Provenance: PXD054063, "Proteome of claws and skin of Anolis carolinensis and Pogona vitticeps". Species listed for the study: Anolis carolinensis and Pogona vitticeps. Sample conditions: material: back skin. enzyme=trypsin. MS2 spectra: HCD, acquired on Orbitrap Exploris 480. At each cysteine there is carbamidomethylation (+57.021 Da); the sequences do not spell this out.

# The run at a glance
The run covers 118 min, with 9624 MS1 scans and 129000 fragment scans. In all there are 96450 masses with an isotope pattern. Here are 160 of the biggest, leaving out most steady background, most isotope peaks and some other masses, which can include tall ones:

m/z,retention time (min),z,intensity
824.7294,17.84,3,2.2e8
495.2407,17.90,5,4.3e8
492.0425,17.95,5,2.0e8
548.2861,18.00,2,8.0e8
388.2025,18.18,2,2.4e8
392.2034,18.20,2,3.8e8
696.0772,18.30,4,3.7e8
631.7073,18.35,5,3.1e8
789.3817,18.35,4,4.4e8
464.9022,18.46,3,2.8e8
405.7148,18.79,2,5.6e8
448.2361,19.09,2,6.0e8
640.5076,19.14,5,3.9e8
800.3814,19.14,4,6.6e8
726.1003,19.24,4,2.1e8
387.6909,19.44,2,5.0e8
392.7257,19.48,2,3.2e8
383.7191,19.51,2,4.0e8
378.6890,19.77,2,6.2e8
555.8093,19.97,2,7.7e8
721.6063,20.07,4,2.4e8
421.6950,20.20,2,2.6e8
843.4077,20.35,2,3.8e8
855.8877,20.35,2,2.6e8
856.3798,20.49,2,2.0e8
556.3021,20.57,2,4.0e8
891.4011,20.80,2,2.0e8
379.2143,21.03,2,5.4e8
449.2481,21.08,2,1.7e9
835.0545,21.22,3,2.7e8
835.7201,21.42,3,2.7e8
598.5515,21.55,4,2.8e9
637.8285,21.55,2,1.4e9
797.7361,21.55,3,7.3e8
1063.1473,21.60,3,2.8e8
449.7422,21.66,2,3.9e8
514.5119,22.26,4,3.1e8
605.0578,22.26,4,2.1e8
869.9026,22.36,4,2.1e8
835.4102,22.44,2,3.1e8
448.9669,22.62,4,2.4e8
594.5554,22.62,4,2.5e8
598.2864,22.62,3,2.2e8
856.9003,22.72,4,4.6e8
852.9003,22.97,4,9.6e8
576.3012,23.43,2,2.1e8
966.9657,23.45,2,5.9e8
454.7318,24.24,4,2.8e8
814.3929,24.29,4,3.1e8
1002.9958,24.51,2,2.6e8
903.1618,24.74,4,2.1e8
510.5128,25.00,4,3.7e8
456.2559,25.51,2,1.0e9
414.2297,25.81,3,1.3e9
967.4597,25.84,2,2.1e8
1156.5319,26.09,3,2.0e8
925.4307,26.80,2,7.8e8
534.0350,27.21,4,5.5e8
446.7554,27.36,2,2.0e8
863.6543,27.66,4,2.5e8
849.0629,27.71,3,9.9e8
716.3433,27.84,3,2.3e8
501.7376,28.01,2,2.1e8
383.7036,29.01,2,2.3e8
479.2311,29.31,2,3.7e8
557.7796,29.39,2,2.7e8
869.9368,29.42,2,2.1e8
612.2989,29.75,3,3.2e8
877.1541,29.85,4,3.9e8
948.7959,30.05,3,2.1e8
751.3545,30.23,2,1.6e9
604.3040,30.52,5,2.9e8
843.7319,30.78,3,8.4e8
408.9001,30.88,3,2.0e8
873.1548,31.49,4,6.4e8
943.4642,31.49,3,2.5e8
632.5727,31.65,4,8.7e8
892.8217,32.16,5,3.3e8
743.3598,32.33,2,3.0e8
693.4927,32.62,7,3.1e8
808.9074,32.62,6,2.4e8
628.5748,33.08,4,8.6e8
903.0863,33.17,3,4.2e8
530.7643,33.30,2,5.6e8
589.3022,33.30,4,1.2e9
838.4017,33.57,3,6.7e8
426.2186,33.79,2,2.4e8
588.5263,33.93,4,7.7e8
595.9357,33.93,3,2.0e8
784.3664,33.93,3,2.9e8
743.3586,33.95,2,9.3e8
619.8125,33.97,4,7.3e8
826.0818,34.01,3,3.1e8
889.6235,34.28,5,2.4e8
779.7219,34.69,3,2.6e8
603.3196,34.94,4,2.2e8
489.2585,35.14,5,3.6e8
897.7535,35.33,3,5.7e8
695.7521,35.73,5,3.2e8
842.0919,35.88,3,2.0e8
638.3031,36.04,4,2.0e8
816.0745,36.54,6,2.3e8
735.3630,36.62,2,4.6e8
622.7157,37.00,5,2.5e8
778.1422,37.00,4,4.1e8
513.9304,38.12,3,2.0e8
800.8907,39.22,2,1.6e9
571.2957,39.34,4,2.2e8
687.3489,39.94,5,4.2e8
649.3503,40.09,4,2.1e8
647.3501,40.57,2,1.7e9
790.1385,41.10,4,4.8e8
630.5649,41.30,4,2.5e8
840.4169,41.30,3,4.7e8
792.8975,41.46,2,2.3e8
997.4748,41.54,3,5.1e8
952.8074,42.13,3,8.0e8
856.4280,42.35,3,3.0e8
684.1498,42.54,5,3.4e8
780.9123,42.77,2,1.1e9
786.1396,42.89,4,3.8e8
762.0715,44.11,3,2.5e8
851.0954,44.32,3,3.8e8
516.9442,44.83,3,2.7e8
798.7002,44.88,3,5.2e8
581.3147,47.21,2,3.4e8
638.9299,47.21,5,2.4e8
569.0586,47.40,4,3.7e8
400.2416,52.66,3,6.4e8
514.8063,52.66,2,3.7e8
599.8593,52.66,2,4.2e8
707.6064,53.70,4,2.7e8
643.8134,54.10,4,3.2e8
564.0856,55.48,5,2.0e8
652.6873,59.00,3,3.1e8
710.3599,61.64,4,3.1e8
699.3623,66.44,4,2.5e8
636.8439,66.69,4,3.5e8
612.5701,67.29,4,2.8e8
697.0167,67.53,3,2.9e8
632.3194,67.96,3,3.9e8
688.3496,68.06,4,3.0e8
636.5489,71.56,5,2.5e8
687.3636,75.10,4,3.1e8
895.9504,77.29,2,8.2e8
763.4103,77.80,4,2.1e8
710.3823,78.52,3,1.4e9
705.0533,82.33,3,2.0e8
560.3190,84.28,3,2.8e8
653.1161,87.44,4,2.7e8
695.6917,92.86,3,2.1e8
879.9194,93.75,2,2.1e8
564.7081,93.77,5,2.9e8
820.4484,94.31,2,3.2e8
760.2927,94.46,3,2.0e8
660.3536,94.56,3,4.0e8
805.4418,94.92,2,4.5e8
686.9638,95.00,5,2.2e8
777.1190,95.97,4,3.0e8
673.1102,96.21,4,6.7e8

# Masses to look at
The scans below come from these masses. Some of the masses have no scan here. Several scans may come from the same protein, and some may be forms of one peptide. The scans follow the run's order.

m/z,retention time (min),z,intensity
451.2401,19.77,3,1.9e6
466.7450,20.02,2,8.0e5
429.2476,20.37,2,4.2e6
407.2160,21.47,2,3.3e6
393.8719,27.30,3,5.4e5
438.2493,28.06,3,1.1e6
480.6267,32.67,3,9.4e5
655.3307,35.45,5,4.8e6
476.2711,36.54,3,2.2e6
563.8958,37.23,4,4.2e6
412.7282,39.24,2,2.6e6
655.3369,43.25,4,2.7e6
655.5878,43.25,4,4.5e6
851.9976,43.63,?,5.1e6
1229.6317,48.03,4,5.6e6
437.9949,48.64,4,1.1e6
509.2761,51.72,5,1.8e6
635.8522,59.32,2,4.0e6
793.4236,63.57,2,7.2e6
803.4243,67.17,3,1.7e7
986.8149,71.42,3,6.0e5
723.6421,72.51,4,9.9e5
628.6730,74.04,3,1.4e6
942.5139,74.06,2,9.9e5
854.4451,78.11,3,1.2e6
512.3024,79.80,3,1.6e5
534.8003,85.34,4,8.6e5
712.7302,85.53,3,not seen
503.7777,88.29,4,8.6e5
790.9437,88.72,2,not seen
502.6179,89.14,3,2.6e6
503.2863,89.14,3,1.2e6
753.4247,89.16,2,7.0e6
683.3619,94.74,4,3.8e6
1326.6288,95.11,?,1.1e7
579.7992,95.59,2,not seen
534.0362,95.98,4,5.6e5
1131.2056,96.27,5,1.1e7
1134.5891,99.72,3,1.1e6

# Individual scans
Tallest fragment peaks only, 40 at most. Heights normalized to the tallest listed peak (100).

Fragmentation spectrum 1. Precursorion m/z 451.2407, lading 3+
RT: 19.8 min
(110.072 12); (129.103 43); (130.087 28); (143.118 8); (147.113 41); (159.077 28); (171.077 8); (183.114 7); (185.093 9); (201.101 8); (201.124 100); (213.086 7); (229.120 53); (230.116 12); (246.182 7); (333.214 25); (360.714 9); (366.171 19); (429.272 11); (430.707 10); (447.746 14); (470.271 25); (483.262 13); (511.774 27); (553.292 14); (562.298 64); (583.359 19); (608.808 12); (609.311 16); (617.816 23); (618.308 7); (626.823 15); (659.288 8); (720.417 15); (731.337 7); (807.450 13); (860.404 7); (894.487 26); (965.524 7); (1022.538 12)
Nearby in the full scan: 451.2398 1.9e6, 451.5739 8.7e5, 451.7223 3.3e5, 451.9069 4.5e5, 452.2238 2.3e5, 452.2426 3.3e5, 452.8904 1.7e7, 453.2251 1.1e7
Candidates, best first:
#1 VETGASSHLHSVK (99%)
Fragment matches: 201.124 (a2); 562.298 (y11++); 229.120 (b2); 129.103 (y1-H2O); 147.113 (y1); 130.087 (y1-NH3); 159.077 (int. TG); 511.774 (y10++); 894.487 (y8); 333.214 (y3); 470.271 (y4); 617.816 (y12-H2O++); 583.359 (y5); 720.417 (y6); 626.823 (y12++); 447.746 (y8++); 553.292 (y11-H2O++); 807.450 (y7); 483.262 (y9++); 110.072 (Imm-H); 1022.538 (y10); 230.116 (int. TGA); 360.714 (y6++); 965.524 (y9); 246.182 (y2); 618.308 (y12-NH3++)

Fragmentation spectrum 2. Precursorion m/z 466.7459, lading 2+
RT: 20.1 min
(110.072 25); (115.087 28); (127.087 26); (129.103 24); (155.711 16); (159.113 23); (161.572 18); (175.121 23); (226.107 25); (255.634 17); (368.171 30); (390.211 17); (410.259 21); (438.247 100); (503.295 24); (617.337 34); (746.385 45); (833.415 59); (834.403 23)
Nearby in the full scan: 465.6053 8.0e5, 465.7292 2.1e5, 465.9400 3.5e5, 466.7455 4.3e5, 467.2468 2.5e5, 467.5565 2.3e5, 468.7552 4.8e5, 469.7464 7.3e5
Candidates, best first:
#1 VSENIQSR (99%)
Fragment matches: 833.415 (y7); 746.385 (y6); 617.337 (y5); 503.295 (y4); 159.113 (a2); 175.121 (y1); 390.211 (y3)

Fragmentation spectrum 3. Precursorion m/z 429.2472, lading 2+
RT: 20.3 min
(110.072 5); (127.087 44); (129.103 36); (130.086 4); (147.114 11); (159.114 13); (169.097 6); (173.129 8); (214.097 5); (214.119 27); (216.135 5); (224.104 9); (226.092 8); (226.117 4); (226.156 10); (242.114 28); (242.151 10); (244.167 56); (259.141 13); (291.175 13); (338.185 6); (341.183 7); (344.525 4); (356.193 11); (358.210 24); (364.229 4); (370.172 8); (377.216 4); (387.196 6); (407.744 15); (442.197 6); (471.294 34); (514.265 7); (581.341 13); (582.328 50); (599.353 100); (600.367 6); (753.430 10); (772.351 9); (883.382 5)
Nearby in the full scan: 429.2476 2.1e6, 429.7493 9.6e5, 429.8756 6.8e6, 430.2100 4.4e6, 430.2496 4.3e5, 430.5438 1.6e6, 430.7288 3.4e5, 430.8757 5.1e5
Candidates, best first:
#1 SK(carb)QLNPK (80%)
#2 (carb)-SKQLNPK (10%)
Fragment matches for the first candidate: 599.353 (y5); 244.167 (y2); 582.328 (y5-NH3); 129.103 (y1-H2O); 471.294 (y4); 242.114 (b2-NH3); 358.210 (y3); 259.141 (b2); 356.193 (b6++); 147.114 (y1); 753.430 (y6-NH3); 226.156 (y2-H2O); 242.151 (int. QL); 370.172 (b3-NH3); 341.183 (y3-NH3); 387.196 (b3); 377.216 (y6-NH3++); 130.086 (y1-NH3)

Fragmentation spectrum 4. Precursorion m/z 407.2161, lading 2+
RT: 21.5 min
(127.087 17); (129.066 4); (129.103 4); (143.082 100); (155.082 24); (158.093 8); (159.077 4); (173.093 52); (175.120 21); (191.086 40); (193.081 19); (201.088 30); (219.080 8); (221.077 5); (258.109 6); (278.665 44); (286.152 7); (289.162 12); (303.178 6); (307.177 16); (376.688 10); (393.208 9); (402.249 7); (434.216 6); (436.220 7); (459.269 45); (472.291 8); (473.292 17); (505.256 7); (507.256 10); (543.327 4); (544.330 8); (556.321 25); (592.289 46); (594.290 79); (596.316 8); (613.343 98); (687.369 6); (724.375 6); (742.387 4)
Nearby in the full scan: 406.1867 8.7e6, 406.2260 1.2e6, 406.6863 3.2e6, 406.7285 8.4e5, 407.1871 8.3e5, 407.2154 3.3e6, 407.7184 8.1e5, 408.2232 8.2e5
Candidates, best first:
#1 AEGPGLNR (99%)
Fragment matches: 613.343 (y6); 173.093 (a2); 459.269 (y4); 278.665 (y5++); 201.088 (b2); 556.321 (y5); 155.082 (int. GP); 175.120 (y1); 127.087 (int. GP-CO); 307.177 (y6++); 289.162 (y2); 507.256 (b6-H2O); 596.316 (y6-NH3); 158.093 (y1-NH3); 402.249 (y3); 724.375 (y7-H2O); 258.109 (b3); 742.387 (y7)

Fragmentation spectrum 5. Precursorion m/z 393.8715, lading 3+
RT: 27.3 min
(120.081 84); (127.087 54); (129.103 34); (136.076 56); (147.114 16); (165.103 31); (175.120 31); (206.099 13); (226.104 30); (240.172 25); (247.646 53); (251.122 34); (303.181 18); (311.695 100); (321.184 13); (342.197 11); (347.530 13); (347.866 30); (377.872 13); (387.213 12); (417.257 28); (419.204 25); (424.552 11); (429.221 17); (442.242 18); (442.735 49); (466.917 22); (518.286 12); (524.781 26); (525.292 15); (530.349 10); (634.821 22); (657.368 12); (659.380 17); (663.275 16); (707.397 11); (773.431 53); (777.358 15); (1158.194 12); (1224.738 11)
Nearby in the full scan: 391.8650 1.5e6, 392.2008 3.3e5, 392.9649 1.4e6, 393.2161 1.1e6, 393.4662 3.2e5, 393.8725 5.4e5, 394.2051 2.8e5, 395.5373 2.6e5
Candidates, best first:
#1 MFQNEINKR (95%)
Fragment matches: 120.081 (Imm-F); 773.431 (y6); 442.735 (y7-NH3++); 251.122 (a2); 175.120 (y1); 417.257 (y3); 524.781 (y8++); 442.242 (y7-H2O++); 659.380 (y5); 321.184 (y5-H2O++); 387.213 (y6++); 530.349 (y4)

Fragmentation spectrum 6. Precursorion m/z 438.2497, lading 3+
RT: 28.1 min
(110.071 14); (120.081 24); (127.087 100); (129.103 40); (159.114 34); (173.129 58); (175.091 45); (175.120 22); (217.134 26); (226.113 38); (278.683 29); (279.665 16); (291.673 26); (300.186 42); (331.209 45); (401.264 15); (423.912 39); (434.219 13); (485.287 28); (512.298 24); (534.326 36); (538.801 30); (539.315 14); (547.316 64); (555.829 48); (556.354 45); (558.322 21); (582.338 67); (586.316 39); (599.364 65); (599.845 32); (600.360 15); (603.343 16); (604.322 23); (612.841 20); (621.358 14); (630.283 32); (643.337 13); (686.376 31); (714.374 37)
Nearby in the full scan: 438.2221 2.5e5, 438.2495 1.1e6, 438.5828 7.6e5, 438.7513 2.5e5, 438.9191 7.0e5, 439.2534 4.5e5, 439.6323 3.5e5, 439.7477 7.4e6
Candidates, best first:
#1 AMGRGLQPK(carb)GVR (90%)
Fragment matches: 582.338 (y5-NH3); 599.364 (y5); 547.316 (y10-NH3++); 555.829 (y10++); 175.091 (a2); 331.209 (y3); 300.186 (y5++); 586.316 (b6); 714.374 (b7); 686.376 (a7); 485.287 (y4-NH3); 291.673 (y5-NH3++); 175.120 (y1); 558.322 (a6); 612.841 (y11-NH3++)

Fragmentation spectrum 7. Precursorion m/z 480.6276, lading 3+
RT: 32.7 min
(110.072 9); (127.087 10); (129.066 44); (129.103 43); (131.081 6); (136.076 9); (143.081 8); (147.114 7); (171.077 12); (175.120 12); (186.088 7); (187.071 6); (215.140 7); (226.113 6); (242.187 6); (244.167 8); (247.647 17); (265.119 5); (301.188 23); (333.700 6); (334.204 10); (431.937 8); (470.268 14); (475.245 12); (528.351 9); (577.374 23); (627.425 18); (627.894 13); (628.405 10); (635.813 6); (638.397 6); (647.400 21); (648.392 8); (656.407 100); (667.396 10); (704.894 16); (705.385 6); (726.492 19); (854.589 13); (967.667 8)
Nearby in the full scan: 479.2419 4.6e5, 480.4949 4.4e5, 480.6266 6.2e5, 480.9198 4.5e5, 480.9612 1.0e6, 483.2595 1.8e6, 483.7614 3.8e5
Candidates, best first:
#1 GAGTGELKVVVKGPK (99%)
Fragment matches: 656.407 (y13++); 129.066 (b2); 129.103 (y1-H2O); 577.374 (y11++); 301.188 (y3); 647.400 (y13-H2O++); 726.492 (y7); 627.425 (y6); 627.894 (y12++); 854.589 (y8); 528.351 (y5); 244.167 (y2); 967.667 (y9); 147.114 (y1); 186.088 (b3); 187.071 (int. GE); 242.187 (int. LK)

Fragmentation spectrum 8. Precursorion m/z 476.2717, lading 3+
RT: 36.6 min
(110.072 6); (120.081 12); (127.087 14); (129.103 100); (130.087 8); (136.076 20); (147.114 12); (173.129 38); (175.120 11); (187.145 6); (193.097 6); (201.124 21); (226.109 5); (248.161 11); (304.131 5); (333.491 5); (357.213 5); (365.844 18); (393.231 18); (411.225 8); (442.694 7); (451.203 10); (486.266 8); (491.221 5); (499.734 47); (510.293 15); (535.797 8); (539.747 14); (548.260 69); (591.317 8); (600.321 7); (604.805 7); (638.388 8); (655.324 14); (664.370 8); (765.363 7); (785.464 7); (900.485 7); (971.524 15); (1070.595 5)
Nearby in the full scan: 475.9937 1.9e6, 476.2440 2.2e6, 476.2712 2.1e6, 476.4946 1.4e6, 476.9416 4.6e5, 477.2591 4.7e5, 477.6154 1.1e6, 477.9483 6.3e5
Candidates, best first:
#1 VKEVADFKVYTK (99%)
Fragment matches: 129.103 (y1-H2O); 136.076 (Imm-Y); 393.231 (y6++); 971.524 (y8); 510.293 (y4); 120.081 (Imm-F); 147.114 (y1); 248.161 (y2); 591.317 (y10-H2O++); 535.797 (y9++); 638.388 (y5); 411.225 (y3); 486.266 (y8++); 130.087 (y1-NH3); 664.370 (y11++); 900.485 (y7); 600.321 (y10++); 785.464 (y6); 357.213 (b3); 1070.595 (y9)

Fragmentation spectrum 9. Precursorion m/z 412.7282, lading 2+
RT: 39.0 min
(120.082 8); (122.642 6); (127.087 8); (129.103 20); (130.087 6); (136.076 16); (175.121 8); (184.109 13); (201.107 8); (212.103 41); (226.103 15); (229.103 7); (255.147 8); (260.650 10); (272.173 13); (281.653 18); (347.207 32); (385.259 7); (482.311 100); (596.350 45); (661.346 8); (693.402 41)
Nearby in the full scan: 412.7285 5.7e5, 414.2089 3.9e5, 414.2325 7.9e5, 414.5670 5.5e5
Candidates, best first:
#1 MPNPLPR (99%)
Fragment matches: 482.311 (y4); 596.350 (y5); 212.103 (int. PN); 693.402 (y6); 347.207 (y6++); 272.173 (y2); 184.109 (int. PN-CO); 201.107 (a2); 175.121 (y1); 255.147 (y2-NH3); 385.259 (y3); 229.103 (b2)

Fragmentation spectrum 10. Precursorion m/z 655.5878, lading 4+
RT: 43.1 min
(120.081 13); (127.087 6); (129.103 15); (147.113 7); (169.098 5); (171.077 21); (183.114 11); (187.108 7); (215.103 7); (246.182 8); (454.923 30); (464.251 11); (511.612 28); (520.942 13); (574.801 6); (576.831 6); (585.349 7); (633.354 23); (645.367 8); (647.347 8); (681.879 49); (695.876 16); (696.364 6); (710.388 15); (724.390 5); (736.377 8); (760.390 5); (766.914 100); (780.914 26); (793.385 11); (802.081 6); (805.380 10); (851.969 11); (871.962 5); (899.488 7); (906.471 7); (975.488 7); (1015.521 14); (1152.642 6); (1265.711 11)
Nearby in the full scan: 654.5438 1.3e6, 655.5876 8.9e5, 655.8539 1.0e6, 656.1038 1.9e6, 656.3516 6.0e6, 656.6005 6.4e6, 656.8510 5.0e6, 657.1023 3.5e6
Candidates, best first:
#1 VDVGRDQEFTINTKGAGGQGQVDVK selected as M+1 (55%)
Fragment matches: 129.103 (y1-H2O); 1015.521 (y11); 120.081 (Imm-F); 246.182 (y2); 215.103 (b2); 147.113 (y1); 187.108 (a2); 802.081 (y23+++)

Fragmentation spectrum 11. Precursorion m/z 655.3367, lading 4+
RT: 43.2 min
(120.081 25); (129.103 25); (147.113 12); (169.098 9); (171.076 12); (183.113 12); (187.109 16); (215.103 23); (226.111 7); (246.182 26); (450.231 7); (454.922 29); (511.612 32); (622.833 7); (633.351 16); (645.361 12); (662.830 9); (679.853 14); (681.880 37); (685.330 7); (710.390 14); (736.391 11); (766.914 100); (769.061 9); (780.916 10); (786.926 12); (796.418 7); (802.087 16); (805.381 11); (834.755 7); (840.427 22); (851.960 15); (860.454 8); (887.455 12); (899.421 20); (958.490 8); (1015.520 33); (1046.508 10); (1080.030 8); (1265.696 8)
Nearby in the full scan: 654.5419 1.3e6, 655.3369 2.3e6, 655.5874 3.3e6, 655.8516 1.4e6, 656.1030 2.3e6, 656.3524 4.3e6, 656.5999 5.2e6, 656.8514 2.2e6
Candidates, best first:
#1 VDVGRDQEFTINTKGAGGQGQVDVK (99%)
Fragment matches: 1015.520 (y11); 246.182 (y2); 120.081 (Imm-F); 129.103 (y1-H2O); 215.103 (b2); 840.427 (y24+++); 899.421 (b8); 187.109 (a2); 802.087 (y23+++); 679.853 (y14++); 786.926 (y16++); 887.455 (y9); 147.113 (y1); 645.361 (y6); 736.391 (y15++); 1046.508 (b9); 769.061 (y22+++); 1080.030 (b21++); 958.490 (y10); 860.454 (y17++); 622.833 (y13++)

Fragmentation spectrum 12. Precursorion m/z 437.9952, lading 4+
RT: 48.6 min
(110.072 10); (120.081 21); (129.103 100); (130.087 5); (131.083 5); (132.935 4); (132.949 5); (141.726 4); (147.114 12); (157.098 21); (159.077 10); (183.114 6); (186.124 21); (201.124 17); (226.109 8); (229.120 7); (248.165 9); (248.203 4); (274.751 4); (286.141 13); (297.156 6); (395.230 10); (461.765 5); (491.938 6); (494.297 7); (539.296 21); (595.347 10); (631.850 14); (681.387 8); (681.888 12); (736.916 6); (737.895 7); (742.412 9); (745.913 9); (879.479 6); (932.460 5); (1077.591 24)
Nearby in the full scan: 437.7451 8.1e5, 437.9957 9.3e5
Candidates, best first:
#1 TGVEVGKPTHFTVFTK selected as M+1 (99%)
Fragment matches: 129.103 (y1-H2O); 1077.591 (y9); 157.098 (int. GV); 539.296 (y9++); 186.124 (int. GK); 120.081 (Imm-F); 201.124 (int. TV); 631.850 (y11++); 286.141 (int. GVE); 681.888 (y12++ isotope); 147.114 (y1); 395.230 (y3); 595.347 (y5); 110.072 (Imm-H); 159.077 (b2); 745.913 (y13++); 742.412 (y6); 248.165 (y2); 681.387 (y12++); 229.120 (int. VE); 494.297 (y4); 736.916 (y13-H2O++); 879.479 (y7); 183.114 (int. TV-H2O); 131.083 (a2); 130.087 (y1-NH3)

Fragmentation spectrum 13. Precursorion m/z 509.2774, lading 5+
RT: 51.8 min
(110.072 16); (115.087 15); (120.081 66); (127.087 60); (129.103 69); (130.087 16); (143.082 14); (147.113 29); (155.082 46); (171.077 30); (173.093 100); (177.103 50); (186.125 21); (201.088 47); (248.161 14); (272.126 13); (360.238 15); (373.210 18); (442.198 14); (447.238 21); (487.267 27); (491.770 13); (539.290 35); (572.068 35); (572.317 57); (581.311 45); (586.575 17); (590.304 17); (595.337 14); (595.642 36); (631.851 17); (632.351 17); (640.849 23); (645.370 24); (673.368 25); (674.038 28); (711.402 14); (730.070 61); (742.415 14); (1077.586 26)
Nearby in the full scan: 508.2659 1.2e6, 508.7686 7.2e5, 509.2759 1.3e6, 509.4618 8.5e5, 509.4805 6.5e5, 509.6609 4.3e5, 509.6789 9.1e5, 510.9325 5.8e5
Candidates, best first:
#1 AEGPGLNRTGVEVGKPTHFTVFTK (90%)
Fragment matches: 173.093 (a2); 129.103 (y1-H2O); 120.081 (Imm-F); 730.070 (y20+++); 201.088 (b2); 539.290 (y9++); 147.113 (y1); 1077.586 (y9); 673.368 (y18+++); 632.351 (y11++ isotope); 631.851 (y11++); 110.072 (Imm-H); 130.087 (y1-NH3); 742.415 (y6); 248.161 (y2)

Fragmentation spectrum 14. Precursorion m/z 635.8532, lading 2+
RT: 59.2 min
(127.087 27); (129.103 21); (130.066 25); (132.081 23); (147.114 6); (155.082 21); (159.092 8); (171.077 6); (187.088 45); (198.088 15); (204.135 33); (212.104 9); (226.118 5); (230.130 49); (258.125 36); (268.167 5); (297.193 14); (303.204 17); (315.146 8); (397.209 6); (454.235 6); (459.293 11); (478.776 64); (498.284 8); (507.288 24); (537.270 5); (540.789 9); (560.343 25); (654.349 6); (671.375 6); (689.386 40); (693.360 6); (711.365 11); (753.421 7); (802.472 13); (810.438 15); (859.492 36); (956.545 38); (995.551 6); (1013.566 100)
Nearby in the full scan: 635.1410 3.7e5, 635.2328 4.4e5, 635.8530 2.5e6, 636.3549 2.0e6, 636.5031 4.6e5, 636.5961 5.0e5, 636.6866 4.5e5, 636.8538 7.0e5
Candidates, best first:
#1 AWGPGLETGVVGK (90%)
Fragment matches: 1013.566 (y11); 478.776 (y10++); 230.130 (a2); 689.386 (y7); 956.545 (y10); 258.125 (b2); 859.492 (y9); 204.135 (y2); 127.087 (int. GP-CO); 560.343 (y6); 507.288 (y11++); 129.103 (y1-H2O); 155.082 (int. GP); 303.204 (y3); 802.472 (y8); 459.293 (y5); 212.104 (int. GPG); 159.092 (Imm-W); 315.146 (b3); 498.284 (y11-H2O++); 995.551 (y11-H2O); 397.209 (int. PGLE); 147.114 (y1); 671.375 (y7-H2O); 268.167 (int. PGL)

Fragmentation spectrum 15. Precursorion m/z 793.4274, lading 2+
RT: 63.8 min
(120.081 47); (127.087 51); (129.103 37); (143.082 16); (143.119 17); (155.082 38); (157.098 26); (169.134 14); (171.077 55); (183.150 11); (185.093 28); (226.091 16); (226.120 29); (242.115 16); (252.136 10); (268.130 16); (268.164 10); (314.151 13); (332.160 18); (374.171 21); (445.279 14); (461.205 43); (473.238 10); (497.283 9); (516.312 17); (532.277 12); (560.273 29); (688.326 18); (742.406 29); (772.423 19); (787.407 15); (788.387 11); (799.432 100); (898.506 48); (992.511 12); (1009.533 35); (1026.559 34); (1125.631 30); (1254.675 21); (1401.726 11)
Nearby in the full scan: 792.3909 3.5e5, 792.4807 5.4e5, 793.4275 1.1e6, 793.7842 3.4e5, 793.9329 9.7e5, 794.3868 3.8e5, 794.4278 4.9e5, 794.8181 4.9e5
Candidates, best first:
#1 SPFEVQVGPEAGLQK (90%)
Fragment matches: 799.432 (y8); 127.087 (int. GP-CO); 898.506 (y9); 120.081 (Imm-F); 461.205 (b4); 155.082 (int. GP); 129.103 (y1-H2O); 1009.533 (y10-NH3); 1026.559 (y10); 1125.631 (y11); 742.406 (y7); 560.273 (b5); 185.093 (b2); 157.098 (a2); 1254.675 (y12); 374.171 (int. PFE); 688.326 (b6); 332.160 (b3); 516.312 (y5); 787.407 (b7); 445.279 (y4); 314.151 (b3-H2O); 532.277 (a5); 1401.726 (y13); 473.238 (int. PFEV)

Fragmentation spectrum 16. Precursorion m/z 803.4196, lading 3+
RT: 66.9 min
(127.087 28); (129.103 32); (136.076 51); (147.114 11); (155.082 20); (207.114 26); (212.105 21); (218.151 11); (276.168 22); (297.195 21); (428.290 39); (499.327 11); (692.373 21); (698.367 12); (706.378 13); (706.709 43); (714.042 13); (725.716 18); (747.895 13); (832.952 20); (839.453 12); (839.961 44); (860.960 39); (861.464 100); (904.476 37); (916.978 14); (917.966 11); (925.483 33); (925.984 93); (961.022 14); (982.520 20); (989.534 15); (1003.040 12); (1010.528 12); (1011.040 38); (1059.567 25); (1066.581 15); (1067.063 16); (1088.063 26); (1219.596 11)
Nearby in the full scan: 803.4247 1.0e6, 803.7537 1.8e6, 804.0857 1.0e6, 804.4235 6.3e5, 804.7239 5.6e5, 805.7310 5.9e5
Candidates, best first:
#1 AYGPGLEGGLVNK(carb)SNRFTVETR (30%)
Fragment matches: 136.076 (Imm-Y); 860.960 (y15++); 925.483 (y16++); 207.114 (a2); 276.168 (y2); 916.978 (y16-NH3++); 706.378 (y19+++); 1010.528 (y18++)

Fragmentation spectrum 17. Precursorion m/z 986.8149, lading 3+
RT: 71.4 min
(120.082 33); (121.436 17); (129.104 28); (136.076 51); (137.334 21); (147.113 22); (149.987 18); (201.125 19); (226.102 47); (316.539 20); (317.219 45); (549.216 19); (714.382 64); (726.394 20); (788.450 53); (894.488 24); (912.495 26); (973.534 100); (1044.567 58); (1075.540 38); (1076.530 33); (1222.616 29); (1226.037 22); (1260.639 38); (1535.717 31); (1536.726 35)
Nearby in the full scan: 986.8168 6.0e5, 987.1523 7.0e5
Candidates, best first:
#1 TGLKANEPTYFTVDCSEAGQGDVSIGIK selected as M+1 (90%)
Fragment matches: 973.534 (y10); 714.382 (b7); 1044.567 (y11); 788.450 (y8); 136.076 (Imm-Y); 317.219 (y3); 1260.639 (y13); 1075.540 (b10); 1536.726 (y15 isotope); 120.082 (Imm-F); 1535.717 (y15); 1222.616 (b11); 129.104 (y1-H2O); 912.495 (b9); 147.113 (y1); 201.125 (int. TV)

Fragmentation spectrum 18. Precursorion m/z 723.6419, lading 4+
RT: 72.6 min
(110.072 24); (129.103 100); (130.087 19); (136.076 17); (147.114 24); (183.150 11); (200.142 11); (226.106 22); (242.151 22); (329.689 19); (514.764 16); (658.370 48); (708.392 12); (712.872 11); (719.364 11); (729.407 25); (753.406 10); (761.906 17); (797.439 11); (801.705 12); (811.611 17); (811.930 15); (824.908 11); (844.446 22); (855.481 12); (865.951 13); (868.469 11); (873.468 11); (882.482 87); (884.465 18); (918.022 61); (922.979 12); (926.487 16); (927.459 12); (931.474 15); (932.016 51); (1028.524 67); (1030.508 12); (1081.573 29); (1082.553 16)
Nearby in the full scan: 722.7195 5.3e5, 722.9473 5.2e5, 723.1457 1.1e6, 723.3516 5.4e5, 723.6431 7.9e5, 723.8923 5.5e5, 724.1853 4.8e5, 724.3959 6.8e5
Candidates, best first:
#1 LQVLRLDGNEIQRNNVPSDAPLCLR selected as M+1 (90%)
Fragment matches: 882.482 (b15++); 1028.524 (y9); 932.016 (b16++); 658.370 (y5); 1081.573 (b19++); 729.407 (y6); 242.151 (b2); 844.446 (y7); 329.689 (y5++); 514.764 (y9++); 926.487 (y24+++); 931.474 (y8); 873.468 (b15-H2O++)

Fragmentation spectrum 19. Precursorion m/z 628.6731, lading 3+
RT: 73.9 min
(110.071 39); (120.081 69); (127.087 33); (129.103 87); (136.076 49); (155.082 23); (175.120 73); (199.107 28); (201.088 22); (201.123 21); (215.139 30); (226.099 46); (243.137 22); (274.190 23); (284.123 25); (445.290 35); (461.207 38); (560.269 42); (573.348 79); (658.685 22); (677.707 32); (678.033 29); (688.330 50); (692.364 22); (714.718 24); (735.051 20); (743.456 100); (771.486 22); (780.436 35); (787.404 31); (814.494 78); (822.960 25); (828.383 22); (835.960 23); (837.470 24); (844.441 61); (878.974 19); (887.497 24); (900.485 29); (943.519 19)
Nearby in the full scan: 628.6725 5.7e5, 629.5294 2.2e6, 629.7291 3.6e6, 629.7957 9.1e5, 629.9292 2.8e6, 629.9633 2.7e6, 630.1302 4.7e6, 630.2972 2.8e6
Against scan 15, the neutral mass is about 298.16 Da heavier. Recurring here: that scan's b4, b5, b6 and b7.
Candidates, best first:
#1 SPFEVQVGPEAGLQK(carb)VR (90%)
Fragment matches: 743.456 (y6); 573.348 (y4); 814.494 (y7); 175.120 (y1); 120.081 (Imm-F); 688.330 (b6); 560.269 (b5); 461.207 (b4); 445.290 (y3); 127.087 (int. GP-CO); 787.404 (b7); 284.123 (int. GPE); 155.082 (int. GP); 274.190 (y2); 201.088 (int. EA); 943.519 (y8)

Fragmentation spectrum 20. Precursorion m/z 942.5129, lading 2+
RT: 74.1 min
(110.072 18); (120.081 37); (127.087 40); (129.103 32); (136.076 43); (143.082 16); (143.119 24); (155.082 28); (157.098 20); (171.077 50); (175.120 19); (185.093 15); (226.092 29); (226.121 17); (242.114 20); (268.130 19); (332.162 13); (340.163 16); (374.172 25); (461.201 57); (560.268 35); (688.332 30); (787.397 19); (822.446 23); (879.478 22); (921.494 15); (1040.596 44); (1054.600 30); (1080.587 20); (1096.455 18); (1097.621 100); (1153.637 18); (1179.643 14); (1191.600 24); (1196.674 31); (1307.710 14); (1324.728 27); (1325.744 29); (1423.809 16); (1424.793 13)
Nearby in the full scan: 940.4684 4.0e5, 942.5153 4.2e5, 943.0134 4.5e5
Same neutral mass as scan 19, in a different charge state and at about the same time. The peaks in common include scan 19's b4, b5, b6, b7 and y1.
Candidates, best first:
#1 SPFEVQVGPEAGLQK(carb)VR (70%)
Fragment matches: 1097.621 (y10); 461.201 (b4); 1040.596 (y9); 127.087 (int. GP-CO); 120.081 (Imm-F); 560.268 (b5); 1196.674 (y11); 688.332 (b6); 155.082 (int. GP); 1324.728 (y12); 374.172 (int. PFE); 157.098 (a2); 1080.587 (y10-NH3); 787.397 (b7); 175.120 (y1); 1423.809 (y13); 185.093 (b2); 1179.643 (y11-NH3); 1307.710 (y12-NH3); 332.162 (b3)

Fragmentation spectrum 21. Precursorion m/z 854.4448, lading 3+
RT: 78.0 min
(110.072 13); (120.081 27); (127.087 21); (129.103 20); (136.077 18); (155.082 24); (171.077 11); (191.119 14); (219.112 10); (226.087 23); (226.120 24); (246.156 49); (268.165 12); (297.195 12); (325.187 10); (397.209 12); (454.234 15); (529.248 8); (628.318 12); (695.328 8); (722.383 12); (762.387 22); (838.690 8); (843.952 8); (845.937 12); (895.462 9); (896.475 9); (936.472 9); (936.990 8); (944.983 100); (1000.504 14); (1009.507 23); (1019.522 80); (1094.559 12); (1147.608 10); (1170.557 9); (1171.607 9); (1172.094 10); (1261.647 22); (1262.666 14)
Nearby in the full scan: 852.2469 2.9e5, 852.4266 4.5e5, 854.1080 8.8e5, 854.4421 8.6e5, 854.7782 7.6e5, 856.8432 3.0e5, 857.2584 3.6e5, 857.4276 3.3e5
Candidates, best first:
#1 AFGPGLEPTGCIVNKPAEFTIDAR selected as M+1 (90%)
Fragment matches: 944.983 (y17++); 1019.522 (y9); 246.156 (y2); 120.081 (Imm-F); 155.082 (int. GP); 1009.507 (y18++); 1261.647 (y11); 762.387 (b15-H2O++); 127.087 (int. GP-CO); 191.119 (a2); 1000.504 (y18-H2O++); 397.209 (int. PGLE); 1094.559 (y20++); 845.937 (y15++); 722.383 (y6); 268.165 (int. PGL); 1147.608 (y10); 219.112 (b2); 325.187 (int. GPGL); 936.472 (y17-NH3++); 1171.607 (y22++); 529.248 (int. PTGCI)

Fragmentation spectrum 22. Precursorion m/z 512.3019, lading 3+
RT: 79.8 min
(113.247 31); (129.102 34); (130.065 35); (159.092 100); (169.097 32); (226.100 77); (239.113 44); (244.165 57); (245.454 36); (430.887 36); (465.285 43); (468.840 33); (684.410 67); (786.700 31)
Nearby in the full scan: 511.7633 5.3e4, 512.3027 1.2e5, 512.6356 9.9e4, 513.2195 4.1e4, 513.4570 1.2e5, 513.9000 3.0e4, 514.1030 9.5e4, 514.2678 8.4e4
Candidates, best first:
#1 HTIIISWGGVNIPK (85%)
Fragment matches: 159.092 (Imm-W); 684.410 (y7); 244.165 (y2); 239.113 (b2); 465.285 (b4); 129.102 (y1-H2O)

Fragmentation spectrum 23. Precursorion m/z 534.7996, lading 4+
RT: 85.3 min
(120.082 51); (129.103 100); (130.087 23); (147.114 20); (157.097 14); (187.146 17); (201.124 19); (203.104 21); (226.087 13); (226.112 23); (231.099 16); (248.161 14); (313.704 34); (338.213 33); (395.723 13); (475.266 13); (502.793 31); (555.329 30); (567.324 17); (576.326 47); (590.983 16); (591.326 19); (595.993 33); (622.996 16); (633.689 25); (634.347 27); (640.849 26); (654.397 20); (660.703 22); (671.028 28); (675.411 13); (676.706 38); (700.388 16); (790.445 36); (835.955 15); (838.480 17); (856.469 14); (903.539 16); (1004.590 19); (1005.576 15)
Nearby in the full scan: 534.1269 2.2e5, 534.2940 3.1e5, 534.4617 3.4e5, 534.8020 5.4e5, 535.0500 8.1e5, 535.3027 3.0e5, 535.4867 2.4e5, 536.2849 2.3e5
Candidates, best first:
#1 GVLREVTTEFTIDARSLTK (99%)
Fragment matches: 129.103 (a2); 120.082 (Imm-F); 576.326 (y10++); 790.445 (y7); 338.213 (y6++); 502.793 (y9++); 555.329 (b5); 640.849 (y11++); 130.087 (y1-NH3); 660.703 (y17+++); 203.104 (int. TT); 654.397 (b6); 147.114 (y1); 201.124 (int. VT); 1004.590 (y9); 567.324 (y10-H2O++); 838.480 (b8-H2O); 903.539 (y8); 622.996 (y16+++); 231.099 (int. TE); 835.955 (b15-H2O++); 157.097 (b2); 248.161 (y2); 395.723 (y7++); 675.411 (y6)

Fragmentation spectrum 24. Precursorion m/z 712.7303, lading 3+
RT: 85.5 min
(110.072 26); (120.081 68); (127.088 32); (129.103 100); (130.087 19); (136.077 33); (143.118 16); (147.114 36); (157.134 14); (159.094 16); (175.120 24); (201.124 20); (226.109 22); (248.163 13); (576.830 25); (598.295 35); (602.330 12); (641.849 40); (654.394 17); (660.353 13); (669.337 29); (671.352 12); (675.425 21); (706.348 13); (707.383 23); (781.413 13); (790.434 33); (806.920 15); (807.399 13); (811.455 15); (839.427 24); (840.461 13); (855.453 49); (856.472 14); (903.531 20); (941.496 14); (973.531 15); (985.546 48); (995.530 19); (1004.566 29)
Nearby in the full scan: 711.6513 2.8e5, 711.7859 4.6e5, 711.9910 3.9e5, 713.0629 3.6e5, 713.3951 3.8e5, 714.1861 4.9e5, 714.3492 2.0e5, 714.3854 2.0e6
The same neutral mass as scan 23, at another charge and at about the same time. Recurring here: scan 23's b6, y1, y2, y6, y7 and y8.
Candidates, best first:
#1 GVLREVTTEFTIDARSLTK (99%)
Fragment matches: 129.103 (a2); 120.081 (Imm-F); 985.546 (b9); 147.114 (y1); 790.434 (y7); 1004.566 (y9); 675.425 (y6); 201.124 (int. VT); 903.531 (y8); 130.087 (y1-NH3); 995.530 (b18++); 654.394 (b6); 856.472 (b8); 248.163 (y2)

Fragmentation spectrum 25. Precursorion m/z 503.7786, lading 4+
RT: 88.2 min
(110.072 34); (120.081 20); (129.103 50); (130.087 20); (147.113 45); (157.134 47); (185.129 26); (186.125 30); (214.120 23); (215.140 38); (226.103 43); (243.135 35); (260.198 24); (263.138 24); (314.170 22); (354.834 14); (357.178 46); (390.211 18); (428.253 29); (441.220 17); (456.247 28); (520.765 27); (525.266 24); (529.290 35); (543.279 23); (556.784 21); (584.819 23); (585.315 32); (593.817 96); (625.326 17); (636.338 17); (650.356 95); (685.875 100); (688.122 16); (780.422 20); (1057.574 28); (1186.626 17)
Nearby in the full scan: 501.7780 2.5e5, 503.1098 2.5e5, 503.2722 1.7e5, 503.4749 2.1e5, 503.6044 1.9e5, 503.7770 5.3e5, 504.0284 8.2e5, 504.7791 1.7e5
Candidates, best first:
#1 LENVSVALEFLDREHIK (99%)
Fragment matches: 685.875 (y11++); 593.817 (y9++); 650.356 (y10++); 129.103 (y1-H2O); 157.134 (int. AL-CO); 357.178 (b3); 147.113 (y1); 215.140 (a2); 529.290 (y8++); 243.135 (b2); 110.072 (Imm-H); 186.125 (int. NV-CO); 428.253 (a4); 1057.574 (y8); 456.247 (b4); 185.129 (int. AL); 260.198 (y2); 525.266 (b5-H2O); 543.279 (b5); 214.120 (int. NV); 314.170 (int. ALE); 130.087 (y1-NH3); 120.081 (Imm-F); 390.211 (y6-H2O++); 1186.626 (y9); 625.326 (b6-NH3)

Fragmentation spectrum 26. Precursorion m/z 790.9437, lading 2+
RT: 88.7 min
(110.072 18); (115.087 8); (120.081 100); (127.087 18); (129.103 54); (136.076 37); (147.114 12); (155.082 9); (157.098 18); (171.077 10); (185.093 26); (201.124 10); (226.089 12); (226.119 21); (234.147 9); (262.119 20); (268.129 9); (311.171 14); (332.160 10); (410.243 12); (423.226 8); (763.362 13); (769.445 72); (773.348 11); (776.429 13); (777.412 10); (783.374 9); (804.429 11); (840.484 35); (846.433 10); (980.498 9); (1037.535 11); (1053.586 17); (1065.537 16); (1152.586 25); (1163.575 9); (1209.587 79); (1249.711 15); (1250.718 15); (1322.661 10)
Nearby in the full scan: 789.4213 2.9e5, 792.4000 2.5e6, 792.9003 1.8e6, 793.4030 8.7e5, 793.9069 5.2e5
Candidates, best first:
#1 SPFPVNVAPPLDLSK (99%)
Fragment matches: 120.081 (Imm-F); 769.445 (y7); 129.103 (y1-H2O); 840.484 (y8); 185.093 (b2); 157.098 (a2); 1053.586 (y10); 1250.718 (y12 isotope); 1249.711 (y12); 311.171 (int. PVN); 147.114 (y1); 410.243 (int. PVNV); 332.160 (b3); 234.147 (y2); 423.226 (int. PPLD)

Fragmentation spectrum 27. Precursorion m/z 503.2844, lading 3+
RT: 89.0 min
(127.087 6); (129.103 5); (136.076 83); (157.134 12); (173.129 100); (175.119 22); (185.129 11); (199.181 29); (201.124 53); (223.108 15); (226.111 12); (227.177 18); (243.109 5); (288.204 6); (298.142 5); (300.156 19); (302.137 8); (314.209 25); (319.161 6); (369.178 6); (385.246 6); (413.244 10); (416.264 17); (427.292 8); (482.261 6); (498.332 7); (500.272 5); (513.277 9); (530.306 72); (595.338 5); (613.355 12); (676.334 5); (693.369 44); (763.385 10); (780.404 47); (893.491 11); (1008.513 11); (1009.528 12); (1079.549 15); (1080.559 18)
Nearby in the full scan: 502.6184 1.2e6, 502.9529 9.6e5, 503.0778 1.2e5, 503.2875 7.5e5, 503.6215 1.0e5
Candidates, best first:
#1 SLILADLSYNQLR selected as M+2 (99%)
Fragment matches: 173.129 (a2); 136.076 (Imm-Y); 530.306 (y4); 201.124 (b2); 780.404 (y6); 693.369 (y5); 199.181 (int. LI-CO); 314.209 (b3); 175.119 (y1); 300.156 (int. LAD); 1080.559 (y9 isotope); 227.177 (int. LI); 416.264 (y3); 1079.549 (y9); 157.134 (int. LA-CO); 613.355 (b6); 893.491 (y7); 185.129 (int. LA); 1008.513 (y8); 763.385 (y6-NH3); 413.244 (int. ILAD); 513.277 (y4-NH3); 427.292 (b4); 498.332 (b5); 288.204 (y2); 243.109 (int. NQ); 595.338 (b6-H2O); 676.334 (y5-NH3)

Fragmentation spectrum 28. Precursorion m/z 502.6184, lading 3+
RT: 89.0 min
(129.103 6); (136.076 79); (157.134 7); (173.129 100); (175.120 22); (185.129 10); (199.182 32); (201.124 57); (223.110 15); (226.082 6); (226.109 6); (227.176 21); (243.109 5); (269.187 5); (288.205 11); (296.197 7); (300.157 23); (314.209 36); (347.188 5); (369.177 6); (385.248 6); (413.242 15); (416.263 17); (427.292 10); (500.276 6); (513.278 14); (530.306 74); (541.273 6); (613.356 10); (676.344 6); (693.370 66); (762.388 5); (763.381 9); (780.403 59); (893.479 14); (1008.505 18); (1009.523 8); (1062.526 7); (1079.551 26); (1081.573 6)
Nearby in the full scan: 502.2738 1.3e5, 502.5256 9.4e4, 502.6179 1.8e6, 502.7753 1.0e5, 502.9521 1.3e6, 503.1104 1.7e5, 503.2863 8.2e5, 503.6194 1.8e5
Candidates, best first:
#1 SLILADLSYNQLR (99%)
Fragment matches: 173.129 (a2); 136.076 (Imm-Y); 530.306 (y4); 693.370 (y5); 780.403 (y6); 201.124 (b2); 314.209 (b3); 199.182 (int. LI-CO); 1079.551 (y9); 300.157 (int. LAD); 175.120 (y1); 227.176 (int. LI); 1008.505 (y8); 416.263 (y3); 413.242 (int. ILAD); 893.479 (y7); 513.278 (y4-NH3); 288.205 (y2); 613.356 (b6); 427.292 (b4); 185.129 (int. LA); 763.381 (y6-NH3); 1062.526 (y9-NH3); 296.197 (b3-H2O); 157.134 (int. LA-CO); 676.344 (y5-NH3); 243.109 (int. NQ); 762.388 (y6-H2O); 347.188 (y5++)

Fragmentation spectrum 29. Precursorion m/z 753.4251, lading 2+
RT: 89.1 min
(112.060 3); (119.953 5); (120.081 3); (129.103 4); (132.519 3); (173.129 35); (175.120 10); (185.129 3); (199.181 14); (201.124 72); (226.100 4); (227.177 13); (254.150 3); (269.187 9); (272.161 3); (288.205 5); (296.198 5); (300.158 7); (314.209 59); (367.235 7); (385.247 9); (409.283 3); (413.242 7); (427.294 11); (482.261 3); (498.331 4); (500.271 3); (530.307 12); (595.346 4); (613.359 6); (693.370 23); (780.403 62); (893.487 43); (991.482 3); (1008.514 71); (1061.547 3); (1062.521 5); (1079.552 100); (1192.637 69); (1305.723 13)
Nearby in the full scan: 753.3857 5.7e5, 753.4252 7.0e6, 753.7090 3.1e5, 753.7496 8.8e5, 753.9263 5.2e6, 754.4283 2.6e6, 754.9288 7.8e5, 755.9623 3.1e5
The same neutral mass as scan 28, at another charge and at about the same time. Shared peaks include that scan's y1, y2, y4, y5, y6, y7, y8 and y9.
Candidates, best first:
#1 SLILADLSYNQLR (99%)
Fragment matches: 1079.552 (y9); 201.124 (b2); 1008.514 (y8); 1192.637 (y10); 780.403 (y6); 314.209 (b3); 893.487 (y7); 173.129 (a2); 693.370 (y5); 199.181 (int. LI-CO); 1305.723 (y11); 227.177 (int. LI); 530.307 (y4); 427.294 (b4); 175.120 (y1); 300.158 (int. LAD); 413.242 (int. ILAD); 613.359 (b6); 296.198 (b3-H2O); 1062.521 (y9-NH3); 288.205 (y2); 498.331 (b5); 595.346 (b6-H2O); 185.129 (int. LA); 409.283 (b4-H2O); 991.482 (y8-NH3); 1061.547 (y9-H2O)

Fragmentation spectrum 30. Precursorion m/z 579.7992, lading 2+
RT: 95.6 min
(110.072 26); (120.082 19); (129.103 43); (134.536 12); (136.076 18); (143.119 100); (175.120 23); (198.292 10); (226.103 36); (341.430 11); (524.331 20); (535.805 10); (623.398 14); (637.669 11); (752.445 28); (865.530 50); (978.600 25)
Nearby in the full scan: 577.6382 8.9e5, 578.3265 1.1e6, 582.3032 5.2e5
Candidates, best first: unknown

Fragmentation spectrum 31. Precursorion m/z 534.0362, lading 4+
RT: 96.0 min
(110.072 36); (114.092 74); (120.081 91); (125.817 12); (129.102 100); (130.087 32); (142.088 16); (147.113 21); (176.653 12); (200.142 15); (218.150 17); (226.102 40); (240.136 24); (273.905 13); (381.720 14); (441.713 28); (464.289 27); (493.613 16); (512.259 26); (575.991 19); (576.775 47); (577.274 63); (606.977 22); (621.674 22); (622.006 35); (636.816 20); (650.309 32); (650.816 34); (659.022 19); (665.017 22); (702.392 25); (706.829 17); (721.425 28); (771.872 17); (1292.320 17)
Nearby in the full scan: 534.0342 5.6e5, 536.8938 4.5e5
Candidates, best first:
#1 (ac)-VEHWRSSVEFLEKFVAK (99%)
Fragment matches: 129.102 (y1-H2O); 120.081 (Imm-F); 114.092 (a1); 577.274 (b9++ isotope); 576.775 (b9++); 110.072 (Imm-H); 622.006 (y15+++ isotope); 650.816 (b10++ isotope); 130.087 (y1-NH3); 650.309 (b10++); 721.425 (y6); 464.289 (y4); 512.259 (b8++); 621.674 (y15+++); 147.113 (y1); 575.991 (y14+++); 218.150 (y2); 142.088 (b1); 200.142 (y2-H2O)

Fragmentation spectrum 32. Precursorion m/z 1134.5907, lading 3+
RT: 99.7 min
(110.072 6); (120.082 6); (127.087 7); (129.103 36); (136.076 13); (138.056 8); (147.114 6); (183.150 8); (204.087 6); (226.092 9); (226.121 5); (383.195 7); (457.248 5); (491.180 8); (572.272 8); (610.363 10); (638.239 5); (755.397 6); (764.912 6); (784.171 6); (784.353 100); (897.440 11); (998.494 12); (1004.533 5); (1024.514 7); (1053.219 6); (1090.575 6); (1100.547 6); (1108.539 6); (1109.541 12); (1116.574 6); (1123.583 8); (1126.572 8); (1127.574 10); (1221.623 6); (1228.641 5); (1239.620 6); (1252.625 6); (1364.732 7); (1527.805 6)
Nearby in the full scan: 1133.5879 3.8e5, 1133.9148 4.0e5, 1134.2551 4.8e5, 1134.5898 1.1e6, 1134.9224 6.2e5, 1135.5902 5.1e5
Candidates, best first:
#1 KVPDGLPSSLEQLYLEYNNIQTIPDDYFK selected as M+2 (60%)
#2 KVPDGLPSSLEQLYLEYN(deam)NIQTIPDDYFK selected as M+1 (15%)
#3 KVPDGLPSSLEQLYLEYNN(deam)IQTIPDDYFK selected as M+1 (10%)
Fragment matches for the first candidate: 784.353 (y6); 129.103 (y1-H2O); 136.076 (Imm-Y); 998.494 (y8); 1109.541 (y9-H2O isotope); 897.440 (y7); 610.363 (b6); 572.272 (y4); 1123.583 (b11); 491.180 (int. PDDY); 1364.732 (b13); 383.195 (int. PDGL); 1108.539 (y9-H2O); 1239.620 (y10); 147.114 (y1); 755.397 (b14-H2O++); 1527.805 (b14); 1221.623 (y10-H2O); 120.082 (Imm-F); 457.248 (y3)

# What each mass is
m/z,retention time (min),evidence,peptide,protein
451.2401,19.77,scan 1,VETGASSHLHSVK,FLNC
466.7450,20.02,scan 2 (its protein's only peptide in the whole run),VSENIQSR,COL17A1 (rests on one peptide)
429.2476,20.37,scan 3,SK(carb)QLNPK (site uncertain),FLNC
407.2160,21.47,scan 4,AEGPGLNR,FLNC
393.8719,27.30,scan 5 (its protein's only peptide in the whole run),MFQNEINKR,DST (rests on one peptide)
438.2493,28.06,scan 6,AMGRGLQPK(carb)GVR,FLNC
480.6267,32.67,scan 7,GAGTGELKVVVKGPK,FLNC
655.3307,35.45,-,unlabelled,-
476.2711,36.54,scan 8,VKEVADFKVYTK,FLNC
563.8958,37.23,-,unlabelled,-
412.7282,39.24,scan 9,MPNPLPR,FMOD
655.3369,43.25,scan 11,VDVGRDQEFTINTKGAGGQGQVDVK,FLNC
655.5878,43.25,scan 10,VDVGRDQEFTINTKGAGGQGQVDVK selected as M+1 (uncertain),"FLNC, if the peptide is right"
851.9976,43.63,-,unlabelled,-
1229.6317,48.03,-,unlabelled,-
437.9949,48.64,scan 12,TGVEVGKPTHFTVFTK selected as M+1,FLNC
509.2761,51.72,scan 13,AEGPGLNRTGVEVGKPTHFTVFTK,FLNC
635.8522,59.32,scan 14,AWGPGLETGVVGK,FLNC
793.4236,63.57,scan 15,SPFEVQVGPEAGLQK,FLNC
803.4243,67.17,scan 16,AYGPGLEGGLVNK(carb)SNRFTVETR (only a guess),"FLNC, if the peptide is right"
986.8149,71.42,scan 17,TGLKANEPTYFTVDCSEAGQGDVSIGIK selected as M+1,FLNC
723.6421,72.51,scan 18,LQVLRLDGNEIQRNNVPSDAPLCLR selected as M+1,FMOD
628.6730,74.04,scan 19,SPFEVQVGPEAGLQK(carb)VR,FLNC
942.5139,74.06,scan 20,SPFEVQVGPEAGLQK(carb)VR (uncertain),"FLNC, if the peptide is right"
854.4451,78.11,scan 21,AFGPGLEPTGCIVNKPAEFTIDAR selected as M+1,FLNC
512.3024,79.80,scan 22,HTIIISWGGVNIPK,FLNC
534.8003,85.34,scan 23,GVLREVTTEFTIDARSLTK,FLNC
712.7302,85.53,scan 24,GVLREVTTEFTIDARSLTK,FLNC
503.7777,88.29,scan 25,LENVSVALEFLDREHIK,FLNC
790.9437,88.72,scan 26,SPFPVNVAPPLDLSK,FLNC
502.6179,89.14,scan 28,SLILADLSYNQLR,FMOD
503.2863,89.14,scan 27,SLILADLSYNQLR selected as M+2,FMOD
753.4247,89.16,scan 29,SLILADLSYNQLR,FMOD
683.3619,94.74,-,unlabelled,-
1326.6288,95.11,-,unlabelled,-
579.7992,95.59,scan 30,unlabelled,-
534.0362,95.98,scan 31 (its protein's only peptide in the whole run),(ac)-VEHWRSSVEFLEKFVAK,Sulfotransferase (A0A6J0SKH5) (rests on one peptide)
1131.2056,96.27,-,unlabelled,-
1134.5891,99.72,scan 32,KVPDGLPSSLEQLYLEYNNIQTIPDDYFK selected as M+2 (uncertain),FMOD

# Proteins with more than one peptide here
- Scans 1, 3, 4, 6, 7, 8, 11, 12, 13, 14, 15, 17, 19, 21, 22, 23, 24, 25 and 26: 18 peptides of Filamin-C isoform X1 (FLNC, A0ABM5GLI9). These scans cover residues 100-116, 273-279, 482-520, 562-591, 675-698, 741-754, 780-807, 875-898, 957-971, 981-1005, 1018-1030 and 1267-1285 of its 2733 residues. Scans 10, 16 and 20 may belong here too.
- Scans 9, 18, 27, 28, 29 and 32: 4 peptides of Fibromodulin (FMOD, A0A6J0U2P3). These scans cover residues 172-178, 226-267 and 347-371 of its 378 residues.